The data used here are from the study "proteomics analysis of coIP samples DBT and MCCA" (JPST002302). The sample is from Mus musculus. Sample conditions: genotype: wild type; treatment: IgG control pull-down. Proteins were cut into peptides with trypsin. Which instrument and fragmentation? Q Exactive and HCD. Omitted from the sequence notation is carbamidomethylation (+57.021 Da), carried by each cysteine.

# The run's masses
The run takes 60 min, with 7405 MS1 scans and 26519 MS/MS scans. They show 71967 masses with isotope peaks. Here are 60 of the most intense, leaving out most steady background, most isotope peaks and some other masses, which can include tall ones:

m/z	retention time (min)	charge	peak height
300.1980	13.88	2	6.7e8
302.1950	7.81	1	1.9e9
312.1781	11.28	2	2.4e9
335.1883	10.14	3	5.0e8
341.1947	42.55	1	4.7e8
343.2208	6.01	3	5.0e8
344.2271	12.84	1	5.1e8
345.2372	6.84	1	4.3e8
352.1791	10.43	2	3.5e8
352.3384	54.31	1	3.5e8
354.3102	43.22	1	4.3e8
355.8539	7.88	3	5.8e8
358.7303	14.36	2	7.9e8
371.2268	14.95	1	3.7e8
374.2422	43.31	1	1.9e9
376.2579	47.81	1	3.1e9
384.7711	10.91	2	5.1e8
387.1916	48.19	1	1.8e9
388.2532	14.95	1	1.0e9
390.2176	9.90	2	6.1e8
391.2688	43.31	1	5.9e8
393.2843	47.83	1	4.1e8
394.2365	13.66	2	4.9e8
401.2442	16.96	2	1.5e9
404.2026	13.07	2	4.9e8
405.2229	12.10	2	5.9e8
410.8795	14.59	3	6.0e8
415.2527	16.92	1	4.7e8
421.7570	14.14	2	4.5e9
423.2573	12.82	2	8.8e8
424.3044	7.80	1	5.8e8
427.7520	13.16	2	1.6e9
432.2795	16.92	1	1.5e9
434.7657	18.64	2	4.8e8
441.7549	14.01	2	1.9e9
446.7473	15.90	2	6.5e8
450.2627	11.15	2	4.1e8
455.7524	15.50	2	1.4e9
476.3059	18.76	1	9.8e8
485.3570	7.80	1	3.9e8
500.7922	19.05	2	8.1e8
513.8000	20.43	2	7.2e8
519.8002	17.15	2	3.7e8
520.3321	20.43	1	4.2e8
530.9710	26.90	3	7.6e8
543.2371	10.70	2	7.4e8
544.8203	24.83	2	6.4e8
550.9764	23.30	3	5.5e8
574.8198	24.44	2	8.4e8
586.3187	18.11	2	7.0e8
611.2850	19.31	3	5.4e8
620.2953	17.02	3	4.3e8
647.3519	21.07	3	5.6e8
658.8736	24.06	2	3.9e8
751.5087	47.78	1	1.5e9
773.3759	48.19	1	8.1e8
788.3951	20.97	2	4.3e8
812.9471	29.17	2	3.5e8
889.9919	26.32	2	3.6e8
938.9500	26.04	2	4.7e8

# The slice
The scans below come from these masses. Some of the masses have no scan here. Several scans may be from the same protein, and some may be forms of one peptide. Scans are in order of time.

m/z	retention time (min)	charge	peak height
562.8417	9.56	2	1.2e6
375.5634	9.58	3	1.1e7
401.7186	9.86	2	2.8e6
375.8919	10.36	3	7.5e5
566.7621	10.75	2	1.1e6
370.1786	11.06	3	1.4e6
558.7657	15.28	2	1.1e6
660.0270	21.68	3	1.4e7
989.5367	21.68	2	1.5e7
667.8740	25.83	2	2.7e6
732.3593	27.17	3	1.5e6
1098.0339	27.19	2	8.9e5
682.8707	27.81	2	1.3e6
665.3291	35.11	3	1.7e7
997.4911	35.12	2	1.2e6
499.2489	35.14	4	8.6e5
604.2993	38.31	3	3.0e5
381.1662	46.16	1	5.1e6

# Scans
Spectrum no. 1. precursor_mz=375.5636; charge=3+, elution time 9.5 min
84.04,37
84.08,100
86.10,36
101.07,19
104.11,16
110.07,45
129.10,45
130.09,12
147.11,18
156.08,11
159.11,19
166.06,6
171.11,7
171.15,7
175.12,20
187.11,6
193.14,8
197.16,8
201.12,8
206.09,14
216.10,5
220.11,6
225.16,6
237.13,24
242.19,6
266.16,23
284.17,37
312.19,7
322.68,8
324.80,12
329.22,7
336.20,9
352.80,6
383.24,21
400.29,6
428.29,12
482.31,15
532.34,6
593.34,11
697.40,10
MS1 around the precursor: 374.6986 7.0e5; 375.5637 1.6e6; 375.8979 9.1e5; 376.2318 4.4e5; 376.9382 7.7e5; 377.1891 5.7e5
Plausible peptides:
* KLSVSQVVHK: 99%
Peaks accounted for:
84.04,37 <Imm-Q-NH3>
84.08,100 <Imm-K-NH3>
86.10,36 <Imm-L/I>
101.07,19 <Imm-Q>
104.11,16 <n/a>
110.07,45 <Imm-H>
129.10,45 <y1-H2O>
130.09,12 <y1-NH3>
147.11,18 <y1>
156.08,11 <n/a>
159.11,19 <n/a>
166.06,6 <n/a>
171.11,7 <n/a>
171.15,7 <n/a>
175.12,20 <n/a>
187.11,6 <n/a>
193.14,8 <n/a>
197.16,8 <n/a>
201.12,8 <n/a>
206.09,14 <n/a>
216.10,5 <n/a>
220.11,6 <n/a>
225.16,6 <b2-NH3>
237.13,24 <n/a>
242.19,6 <b2>
266.16,23 <y2-H2O>
284.17,37 <y2>
312.19,7 <b3-NH3>
322.68,8 <n/a>
324.80,12 <n/a>
329.22,7 <b3>
336.20,9 <VVH internal>
352.80,6 <n/a>
383.24,21 <y3>
400.29,6 <a4>
428.29,12 <b4>
482.31,15 <y4>
532.34,6 <n/a>
593.34,11 <y5-NH3>
697.40,10 <y6>

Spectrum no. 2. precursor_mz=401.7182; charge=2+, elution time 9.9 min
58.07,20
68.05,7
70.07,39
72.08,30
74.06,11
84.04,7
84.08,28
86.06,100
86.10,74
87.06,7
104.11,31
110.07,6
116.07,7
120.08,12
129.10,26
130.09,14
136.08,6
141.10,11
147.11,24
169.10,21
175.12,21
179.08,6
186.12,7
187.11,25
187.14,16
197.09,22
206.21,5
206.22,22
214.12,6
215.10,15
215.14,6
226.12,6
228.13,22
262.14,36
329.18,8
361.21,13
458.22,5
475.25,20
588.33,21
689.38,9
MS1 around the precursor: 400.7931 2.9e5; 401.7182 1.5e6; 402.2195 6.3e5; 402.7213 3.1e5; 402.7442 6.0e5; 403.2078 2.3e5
Plausible peptides:
* (+42.01)-ATLNVDK: 90%
Peaks accounted for:
58.07,20 <n/a>
68.05,7 <n/a>
70.07,39 <n/a>
72.08,30 <Imm-V>
74.06,11 <Imm-T>
84.04,7 <n/a>
84.08,28 <Imm-K-NH3>
86.06,100 <a1>
86.10,74 <Imm-L/I>
87.06,7 <Imm-N>
104.11,31 <n/a>
110.07,6 <n/a>
116.07,7 <n/a>
120.08,12 <n/a>
129.10,26 <y1-H2O>
130.09,14 <y1-NH3>
136.08,6 <n/a>
141.10,11 <n/a>
147.11,24 <y1>
169.10,21 <n/a>
175.12,21 <n/a>
179.08,6 <n/a>
186.12,7 <NV-CO internal>
187.11,25 <a2>
187.14,16 <TL-CO internal>
197.09,22 <b2-H2O>
206.21,5 <n/a>
206.22,22 <n/a>
214.12,6 <NV internal>
215.10,15 <b2>
215.14,6 <TL internal>
226.12,6 <n/a>
228.13,22 <LN internal>
262.14,36 <y2>
329.18,8 <TLN internal>
361.21,13 <y3>
458.22,5 <y4-NH3>
475.25,20 <y4>
588.33,21 <y5>
689.38,9 <y6>

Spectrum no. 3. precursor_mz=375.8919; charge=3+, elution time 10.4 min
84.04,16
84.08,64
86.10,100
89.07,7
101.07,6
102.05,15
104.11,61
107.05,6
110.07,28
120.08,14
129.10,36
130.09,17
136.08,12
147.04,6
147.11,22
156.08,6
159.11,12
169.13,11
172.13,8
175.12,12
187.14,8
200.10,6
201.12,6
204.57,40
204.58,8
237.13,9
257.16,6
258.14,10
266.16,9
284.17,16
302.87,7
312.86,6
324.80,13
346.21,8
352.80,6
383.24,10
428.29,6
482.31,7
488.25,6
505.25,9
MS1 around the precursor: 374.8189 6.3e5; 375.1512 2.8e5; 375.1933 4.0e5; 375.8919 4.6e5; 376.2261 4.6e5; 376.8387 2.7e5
Compared with scan 1, this peptide measures about 0.98 Da heavier. The peaks in common include that scan's b4, y1, y2, y3 and y4.
Plausible peptides:
* KLSVSQ(+0.98)VVHK: 85%
Peaks accounted for:
84.04,16 <n/a>
84.08,64 <Imm-K-NH3>
86.10,100 <Imm-L/I>
89.07,7 <n/a>
101.07,6 <n/a>
102.05,15 <n/a>
104.11,61 <n/a>
107.05,6 <n/a>
110.07,28 <Imm-H>
120.08,14 <n/a>
129.10,36 <y1-H2O>
130.09,17 <y1-NH3>
136.08,12 <n/a>
147.04,6 <n/a>
147.11,22 <y1>
156.08,6 <n/a>
159.11,12 <n/a>
169.13,11 <n/a>
172.13,8 <n/a>
175.12,12 <n/a>
187.14,8 <n/a>
200.10,6 <n/a>
201.12,6 <n/a>
204.57,40 <n/a>
204.58,8 <n/a>
237.13,9 <n/a>
257.16,6 <n/a>
258.14,10 <n/a>
266.16,9 <y2-H2O>
284.17,16 <y2>
302.87,7 <n/a>
312.86,6 <n/a>
324.80,13 <n/a>
346.21,8 <n/a>
352.80,6 <n/a>
383.24,10 <y3>
428.29,6 <b4>
482.31,7 <y4>
488.25,6 <n/a>
505.25,9 <n/a>

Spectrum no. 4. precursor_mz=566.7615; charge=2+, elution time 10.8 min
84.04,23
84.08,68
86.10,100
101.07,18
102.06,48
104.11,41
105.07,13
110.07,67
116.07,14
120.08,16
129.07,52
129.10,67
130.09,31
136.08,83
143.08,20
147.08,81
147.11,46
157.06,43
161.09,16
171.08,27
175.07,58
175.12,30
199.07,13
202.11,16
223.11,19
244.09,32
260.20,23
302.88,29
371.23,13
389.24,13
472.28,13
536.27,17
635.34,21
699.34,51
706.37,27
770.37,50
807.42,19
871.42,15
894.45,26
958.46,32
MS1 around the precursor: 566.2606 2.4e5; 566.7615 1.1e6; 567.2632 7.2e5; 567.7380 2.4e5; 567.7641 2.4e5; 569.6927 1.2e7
Plausible peptides:
* SSSTAYM(+15.99)Q(+0.98)LK: 99%
Peaks accounted for:
84.04,23 <n/a>
84.08,68 <Imm-K-NH3>
86.10,100 <Imm-L/I>
101.07,18 <n/a>
102.06,48 <n/a>
104.11,41 <n/a>
105.07,13 <n/a>
110.07,67 <n/a>
116.07,14 <n/a>
120.08,16 <n/a>
129.07,52 <n/a>
129.10,67 <y1-H2O>
130.09,31 <y1-NH3>
136.08,83 <Imm-Y>
143.08,20 <n/a>
147.08,81 <a2>
147.11,46 <y1>
157.06,43 <b2-H2O>
161.09,16 <n/a>
171.08,27 <n/a>
175.07,58 <b2>
175.12,30 <n/a>
199.07,13 <n/a>
202.11,16 <n/a>
223.11,19 <n/a>
244.09,32 <b3-H2O>
260.20,23 <y2>
302.88,29 <n/a>
371.23,13 <y3-H2O>
389.24,13 <y3>
472.28,13 <y4-CH4SO>
536.27,17 <y4>
635.34,21 <y5-CH4SO>
699.34,51 <y5>
706.37,27 <y6-CH4SO>
770.37,50 <y6>
807.42,19 <y7-CH4SO>
871.42,15 <y7>
894.45,26 <y8-CH4SO>
958.46,32 <y8>

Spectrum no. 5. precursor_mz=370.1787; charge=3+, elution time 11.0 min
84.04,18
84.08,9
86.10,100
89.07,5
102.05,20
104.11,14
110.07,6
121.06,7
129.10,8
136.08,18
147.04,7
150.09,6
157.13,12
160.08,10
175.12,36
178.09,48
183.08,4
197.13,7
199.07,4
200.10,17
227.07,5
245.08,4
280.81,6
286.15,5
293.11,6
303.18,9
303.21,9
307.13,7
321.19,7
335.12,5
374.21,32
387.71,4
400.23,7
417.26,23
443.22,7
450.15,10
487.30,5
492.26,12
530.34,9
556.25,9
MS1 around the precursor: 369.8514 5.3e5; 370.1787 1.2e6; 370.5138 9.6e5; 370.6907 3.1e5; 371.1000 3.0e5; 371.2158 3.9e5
Plausible peptides:
* (+42.01)-YEDEINKR: 85%
Peaks accounted for:
84.04,18 <Imm-E-H2O>
84.08,9 <Imm-K-NH3>
86.10,100 <Imm-L/I>
89.07,5 <n/a>
102.05,20 <Imm-E>
104.11,14 <n/a>
110.07,6 <n/a>
121.06,7 <n/a>
129.10,8 <n/a>
136.08,18 <Imm-Y>
147.04,7 <n/a>
150.09,6 <n/a>
157.13,12 <n/a>
160.08,10 <n/a>
175.12,36 <y1>
178.09,48 <a1>
183.08,4 <n/a>
197.13,7 <n/a>
199.07,4 <n/a>
200.10,17 <n/a>
227.07,5 <ED-H2O internal>
245.08,4 <ED internal>
280.81,6 <n/a>
286.15,5 <n/a>
293.11,6 <n/a>
303.18,9 <n/a>
303.21,9 <y2>
307.13,7 <a2>
321.19,7 <y5-H2O 2+>
335.12,5 <b2>
374.21,32 <n/a>
387.71,4 <y6 2+>
400.23,7 <y3-NH3>
417.26,23 <y3>
443.22,7 <y7-H2O 2+>
450.15,10 <b3>
487.30,5 <n/a>
492.26,12 <n/a>
530.34,9 <y4>
556.25,9 <n/a>

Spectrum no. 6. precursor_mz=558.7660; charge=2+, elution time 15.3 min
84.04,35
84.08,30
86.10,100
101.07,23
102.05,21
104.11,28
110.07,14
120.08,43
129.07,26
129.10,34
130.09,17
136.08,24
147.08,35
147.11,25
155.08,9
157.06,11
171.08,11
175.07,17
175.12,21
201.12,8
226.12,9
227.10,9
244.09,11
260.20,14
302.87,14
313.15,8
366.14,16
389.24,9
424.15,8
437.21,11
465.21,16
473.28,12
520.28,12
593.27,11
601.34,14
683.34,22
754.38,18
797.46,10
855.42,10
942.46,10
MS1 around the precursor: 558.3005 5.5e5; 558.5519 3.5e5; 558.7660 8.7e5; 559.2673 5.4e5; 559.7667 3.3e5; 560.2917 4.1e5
Relative to scan 4, the neutral mass is about 15.99 Da lighter. The peaks in common include scan 4's b2, y1, y2 and y3. Moved by the same mass: scan 4's y4 to 520.28, y5 to 683.34, y6 to 754.38, y7 to 855.42, y8 to 942.46.
Plausible peptides:
* SSSTAYMQ(+0.98)LK: 99%
Peaks accounted for:
84.04,35 <n/a>
84.08,30 <Imm-K-NH3>
86.10,100 <Imm-L/I>
101.07,23 <n/a>
102.05,21 <n/a>
104.11,28 <n/a>
110.07,14 <n/a>
120.08,43 <n/a>
129.07,26 <n/a>
129.10,34 <y1-H2O>
130.09,17 <y1-NH3>
136.08,24 <Imm-Y>
147.08,35 <a2>
147.11,25 <y1>
155.08,9 <n/a>
157.06,11 <b2-H2O>
171.08,11 <n/a>
175.07,17 <b2>
175.12,21 <n/a>
201.12,8 <n/a>
226.12,9 <n/a>
227.10,9 <n/a>
244.09,11 <b3-H2O>
260.20,14 <y2>
302.87,14 <n/a>
313.15,8 <n/a>
366.14,16 <n/a>
389.24,9 <y3>
424.15,8 <YMQ(+0.98) internal>
437.21,11 <n/a>
465.21,16 <n/a>
473.28,12 <n/a>
520.28,12 <y4>
593.27,11 <n/a>
601.34,14 <n/a>
683.34,22 <y5>
754.38,18 <y6>
797.46,10 <n/a>
855.42,10 <y7>
942.46,10 <y8>

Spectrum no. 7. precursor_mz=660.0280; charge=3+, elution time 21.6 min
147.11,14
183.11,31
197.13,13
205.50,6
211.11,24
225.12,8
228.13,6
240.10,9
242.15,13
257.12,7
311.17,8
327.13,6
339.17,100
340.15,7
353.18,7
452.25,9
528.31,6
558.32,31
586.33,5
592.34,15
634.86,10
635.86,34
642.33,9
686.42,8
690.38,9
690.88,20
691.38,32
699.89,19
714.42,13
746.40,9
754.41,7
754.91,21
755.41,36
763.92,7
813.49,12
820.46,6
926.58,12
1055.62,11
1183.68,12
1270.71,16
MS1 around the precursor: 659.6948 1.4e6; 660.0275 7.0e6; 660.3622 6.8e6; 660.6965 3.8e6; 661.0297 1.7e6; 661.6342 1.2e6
Plausible peptides:
* (-17.03)-QVQLQQSGAELVRPGASVK: 99%
Peaks accounted for:
147.11,14 <y1>
183.11,31 <a2>
197.13,13 <n/a>
205.50,6 <n/a>
211.11,24 <b2>
225.12,8 <n/a>
228.13,6 <VQ internal>
240.10,9 <n/a>
242.15,13 <QL internal>
257.12,7 <QQ internal>
311.17,8 <a3>
327.13,6 <n/a>
339.17,100 <b3>
340.15,7 <n/a>
353.18,7 <n/a>
452.25,9 <b4>
528.31,6 <y10 2+>
558.32,31 <y6>
586.33,5 <n/a>
592.34,15 <y12 2+>
634.86,10 <n/a>
635.86,34 <y13 2+>
642.33,9 <n/a>
686.42,8 <n/a>
690.38,9 <n/a>
690.88,20 <y14-H2O 2+>
691.38,32 <y14-NH3 2+>
699.89,19 <y14 2+>
714.42,13 <y7>
746.40,9 <n/a>
754.41,7 <n/a>
754.91,21 <y15-H2O 2+>
755.41,36 <y15-NH3 2+>
763.92,7 <y15 2+>
813.49,12 <y8>
820.46,6 <y16 2+>
926.58,12 <y9>
1055.62,11 <y10>
1183.68,12 <y12>
1270.71,16 <y13>

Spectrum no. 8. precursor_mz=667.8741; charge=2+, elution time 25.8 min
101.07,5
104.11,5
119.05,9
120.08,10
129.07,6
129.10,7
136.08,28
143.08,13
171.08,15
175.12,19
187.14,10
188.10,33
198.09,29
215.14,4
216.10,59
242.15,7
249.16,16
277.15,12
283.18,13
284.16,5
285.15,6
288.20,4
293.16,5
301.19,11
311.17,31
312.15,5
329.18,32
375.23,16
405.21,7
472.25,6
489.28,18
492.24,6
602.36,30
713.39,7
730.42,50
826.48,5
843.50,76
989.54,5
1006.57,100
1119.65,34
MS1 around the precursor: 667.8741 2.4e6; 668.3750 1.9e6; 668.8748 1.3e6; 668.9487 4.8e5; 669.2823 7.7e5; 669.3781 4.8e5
Plausible peptides:
* NTLQKDIFSIR: 98%
Peaks accounted for:
101.07,5 <Imm-Q>
104.11,5 <n/a>
119.05,9 <n/a>
120.08,10 <Imm-F>
129.07,6 <n/a>
129.10,7 <n/a>
136.08,28 <n/a>
143.08,13 <n/a>
171.08,15 <n/a>
175.12,19 <y1>
187.14,10 <TL-CO internal>
188.10,33 <a2>
198.09,29 <b2-H2O>
215.14,4 <TL internal>
216.10,59 <b2>
242.15,7 <LQ internal>
249.16,16 <n/a>
277.15,12 <n/a>
283.18,13 <n/a>
284.16,5 <n/a>
285.15,6 <n/a>
288.20,4 <y2>
293.16,5 <n/a>
301.19,11 <a3>
311.17,31 <b3-H2O>
312.15,5 <b3-NH3>
329.18,32 <b3>
375.23,16 <y3>
405.21,7 <n/a>
472.25,6 <b8-NH3 2+>
489.28,18 <n/a>
492.24,6 <n/a>
602.36,30 <n/a>
713.39,7 <n/a>
730.42,50 <n/a>
826.48,5 <n/a>
843.50,76 <n/a>
989.54,5 <y8-NH3>
1006.57,100 <y8>
1119.65,34 <y9>

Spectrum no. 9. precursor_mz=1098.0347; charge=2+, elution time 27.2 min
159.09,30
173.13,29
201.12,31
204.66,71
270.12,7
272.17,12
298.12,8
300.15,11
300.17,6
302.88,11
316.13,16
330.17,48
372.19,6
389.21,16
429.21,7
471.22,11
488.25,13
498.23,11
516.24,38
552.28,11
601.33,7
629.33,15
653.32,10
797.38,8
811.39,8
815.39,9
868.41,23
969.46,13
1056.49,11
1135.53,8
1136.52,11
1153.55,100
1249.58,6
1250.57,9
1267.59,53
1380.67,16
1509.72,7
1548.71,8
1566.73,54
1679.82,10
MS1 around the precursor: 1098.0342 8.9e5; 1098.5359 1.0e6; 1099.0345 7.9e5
Plausible peptides:
* SLEWIGEINPSTGGTTYNQK: 99%
Peaks accounted for:
159.09,30 <Imm-W>
173.13,29 <a2>
201.12,31 <b2>
204.66,71 <n/a>
270.12,7 <n/a>
272.17,12 <WI-CO internal>
298.12,8 <EW-H2O internal>
300.15,11 <IGE internal>
300.17,6 <WI internal>
302.88,11 <n/a>
316.13,16 <EW internal>
330.17,48 <b3>
372.19,6 <y3-NH3>
389.21,16 <y3>
429.21,7 <LEW internal>
471.22,11 <n/a>
488.25,13 <a4>
498.23,11 <b4-H2O>
516.24,38 <b4>
552.28,11 <y4>
601.33,7 <a5>
629.33,15 <b5>
653.32,10 <y5>
797.38,8 <b7-H2O>
811.39,8 <y7>
815.39,9 <b7>
868.41,23 <y8>
969.46,13 <y9>
1056.49,11 <y10>
1135.53,8 <y11-H2O>
1136.52,11 <y11-NH3>
1153.55,100 <y11>
1249.58,6 <y12-H2O>
1250.57,9 <y12-NH3>
1267.59,53 <y12>
1380.67,16 <y13>
1509.72,7 <y14>
1548.71,8 <y15-H2O>
1566.73,54 <y15>
1679.82,10 <y16>

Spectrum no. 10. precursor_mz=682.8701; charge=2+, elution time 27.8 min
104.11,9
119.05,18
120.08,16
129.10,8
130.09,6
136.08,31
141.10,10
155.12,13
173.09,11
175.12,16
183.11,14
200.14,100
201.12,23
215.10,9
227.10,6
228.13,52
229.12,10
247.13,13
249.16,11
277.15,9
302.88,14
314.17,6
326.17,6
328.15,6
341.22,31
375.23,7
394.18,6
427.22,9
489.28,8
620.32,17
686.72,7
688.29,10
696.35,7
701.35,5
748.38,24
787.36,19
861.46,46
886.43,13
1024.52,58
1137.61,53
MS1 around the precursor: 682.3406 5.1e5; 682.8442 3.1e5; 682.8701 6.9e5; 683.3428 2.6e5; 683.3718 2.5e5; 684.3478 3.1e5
Plausible peptides:
* NLLYLQMNSLR: 99%
Peaks accounted for:
104.11,9 <n/a>
119.05,18 <n/a>
120.08,16 <n/a>
129.10,8 <n/a>
130.09,6 <n/a>
136.08,31 <Imm-Y>
141.10,10 <n/a>
155.12,13 <n/a>
173.09,11 <n/a>
175.12,16 <y1>
183.11,14 <SL-H2O internal>
200.14,100 <a2>
201.12,23 <SL internal>
215.10,9 <n/a>
227.10,6 <n/a>
228.13,52 <b2>
229.12,10 <n/a>
247.13,13 <n/a>
249.16,11 <LY-CO internal>
277.15,9 <LY internal>
302.88,14 <n/a>
314.17,6 <n/a>
326.17,6 <n/a>
328.15,6 <n/a>
341.22,31 <b3>
375.23,7 <y3>
394.18,6 <n/a>
427.22,9 <n/a>
489.28,8 <y4>
620.32,17 <y5>
686.72,7 <n/a>
688.29,10 <n/a>
696.35,7 <n/a>
701.35,5 <n/a>
748.38,24 <y6>
787.36,19 <n/a>
861.46,46 <y7>
886.43,13 <n/a>
1024.52,58 <y8>
1137.61,53 <y9>

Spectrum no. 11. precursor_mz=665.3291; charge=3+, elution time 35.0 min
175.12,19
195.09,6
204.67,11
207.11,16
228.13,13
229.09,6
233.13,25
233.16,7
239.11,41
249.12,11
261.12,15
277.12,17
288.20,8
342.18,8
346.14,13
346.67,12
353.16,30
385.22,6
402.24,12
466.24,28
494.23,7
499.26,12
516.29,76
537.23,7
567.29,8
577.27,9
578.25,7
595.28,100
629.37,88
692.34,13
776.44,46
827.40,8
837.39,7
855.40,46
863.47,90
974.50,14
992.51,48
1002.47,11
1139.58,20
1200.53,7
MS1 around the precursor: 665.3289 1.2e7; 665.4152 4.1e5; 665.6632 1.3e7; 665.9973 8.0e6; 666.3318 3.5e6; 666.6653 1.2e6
Plausible peptides:
* THNLEPYFESFINNLR: 99%
Peaks accounted for:
175.12,19 <y1>
195.09,6 <n/a>
204.67,11 <n/a>
207.11,16 <n/a>
228.13,13 <NL internal>
229.09,6 <NN internal>
233.13,25 <PY-CO internal>
233.16,7 <n/a>
239.11,41 <b2>
249.12,11 <FE-CO internal>
261.12,15 <PY internal>
277.12,17 <FE internal>
288.20,8 <y2>
342.18,8 <INN internal>
346.14,13 <n/a>
346.67,12 <b6 2+>
353.16,30 <b3>
385.22,6 <y3-NH3>
402.24,12 <y3>
466.24,28 <b4>
494.23,7 <HNLE internal>
499.26,12 <y4-NH3>
516.29,76 <y4>
537.23,7 <EPYF internal>
567.29,8 <a5>
577.27,9 <b5-H2O>
578.25,7 <b5-NH3>
595.28,100 <b5>
629.37,88 <y5>
692.34,13 <b6>
776.44,46 <y6>
827.40,8 <a7>
837.39,7 <b7-H2O>
855.40,46 <b7>
863.47,90 <y7>
974.50,14 <y8-H2O>
992.51,48 <y8>
1002.47,11 <b8>
1139.58,20 <y9>
1200.53,7 <b10-H2O>

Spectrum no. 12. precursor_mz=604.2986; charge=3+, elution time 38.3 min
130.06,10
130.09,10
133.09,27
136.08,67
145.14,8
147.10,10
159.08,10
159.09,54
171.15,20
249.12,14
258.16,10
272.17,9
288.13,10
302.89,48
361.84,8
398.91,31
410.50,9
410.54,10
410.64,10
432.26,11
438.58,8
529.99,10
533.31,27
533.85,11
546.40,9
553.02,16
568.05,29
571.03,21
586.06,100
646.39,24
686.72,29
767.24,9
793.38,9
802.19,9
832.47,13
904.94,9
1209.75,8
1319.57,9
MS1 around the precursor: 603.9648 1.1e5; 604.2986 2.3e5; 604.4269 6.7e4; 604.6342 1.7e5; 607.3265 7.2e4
Plausible peptides:
* ASGYTFTSYWITWVK via the M+1 peak: 90%
Peaks accounted for:
130.06,10 <n/a>
130.09,10 <y1-NH3>
133.09,27 <n/a>
136.08,67 <Imm-Y>
145.14,8 <n/a>
147.10,10 <n/a>
159.08,10 <b2>
159.09,54 <Imm-W>
171.15,20 <n/a>
249.12,14 <n/a>
258.16,10 <n/a>
272.17,9 <n/a>
288.13,10 <n/a>
302.89,48 <n/a>
361.84,8 <n/a>
398.91,31 <n/a>
410.50,9 <n/a>
410.54,10 <n/a>
410.64,10 <n/a>
432.26,11 <y3>
438.58,8 <n/a>
529.99,10 <n/a>
533.31,27 <y4>
533.85,11 <n/a>
546.40,9 <n/a>
553.02,16 <n/a>
568.05,29 <n/a>
571.03,21 <n/a>
586.06,100 <n/a>
646.39,24 <y5>
686.72,29 <n/a>
767.24,9 <n/a>
793.38,9 <n/a>
802.19,9 <n/a>
832.47,13 <y6>
904.94,9 <n/a>
1209.75,8 <n/a>
1319.57,9 <n/a>

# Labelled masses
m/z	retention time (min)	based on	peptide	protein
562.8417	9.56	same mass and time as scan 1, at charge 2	KLSVSQVVHK	Serpina3k
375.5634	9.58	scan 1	KLSVSQVVHK	Serpina3k
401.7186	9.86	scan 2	(+42.01)-ATLNVDK	a variant or close relative of Ighv1-42
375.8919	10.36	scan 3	KLSVSQ(+0.98)VVHK	Serpina3k
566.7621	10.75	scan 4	SSSTAYM(+15.99)Q(+0.98)LK	Ighv1-42
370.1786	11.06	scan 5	(+42.01)-YEDEINKR	KRT1 of Homo sapiens (or a close relative), a contaminant
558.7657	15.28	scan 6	SSSTAYMQ(+0.98)LK	Ighv1-42
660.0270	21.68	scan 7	(-17.03)-QVQLQQSGAELVRPGASVK	Ighv1-23
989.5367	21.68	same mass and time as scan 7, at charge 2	(-17.03)-QVQLQQSGAELVRPGASVK	Ighv1-23
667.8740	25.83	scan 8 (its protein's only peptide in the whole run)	NTLQKDIFSIR	Igtp (rests on one peptide)
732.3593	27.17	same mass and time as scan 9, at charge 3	SLEWIGEINPSTGGTTYNQK	Ighv1-42
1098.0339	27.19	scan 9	SLEWIGEINPSTGGTTYNQK	Ighv1-42
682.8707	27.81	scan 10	NLLYLQMNSLR	Ighv16-1
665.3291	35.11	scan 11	THNLEPYFESFINNLR	KRT1 of Homo sapiens (or a close relative), a contaminant
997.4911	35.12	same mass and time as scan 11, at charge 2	THNLEPYFESFINNLR	KRT1 of Homo sapiens (or a close relative), a contaminant
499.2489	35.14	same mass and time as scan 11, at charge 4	THNLEPYFESFINNLR	KRT1 of Homo sapiens (or a close relative), a contaminant
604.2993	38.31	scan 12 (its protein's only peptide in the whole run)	ASGYTFTSYWITWVK via the M+1 peak	Ighv1-55 (rests on one peptide)
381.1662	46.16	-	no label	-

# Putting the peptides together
- Scans 2, 4, 6 and 9: 3 peptides of Immunoglobulin heavy variable V1-42 (Ighv1-42, A0A0A6YY38) or of its close relatives.
- Scans 5 and 11: 2 peptides of Keratin, type II cytoskeletal 1 (KRT1, P04264, Homo sapiens), a common contaminant. These scans cover residues 224-239 and 270-277 of its 644 residues. 1 of the peptides could also come from a close relative.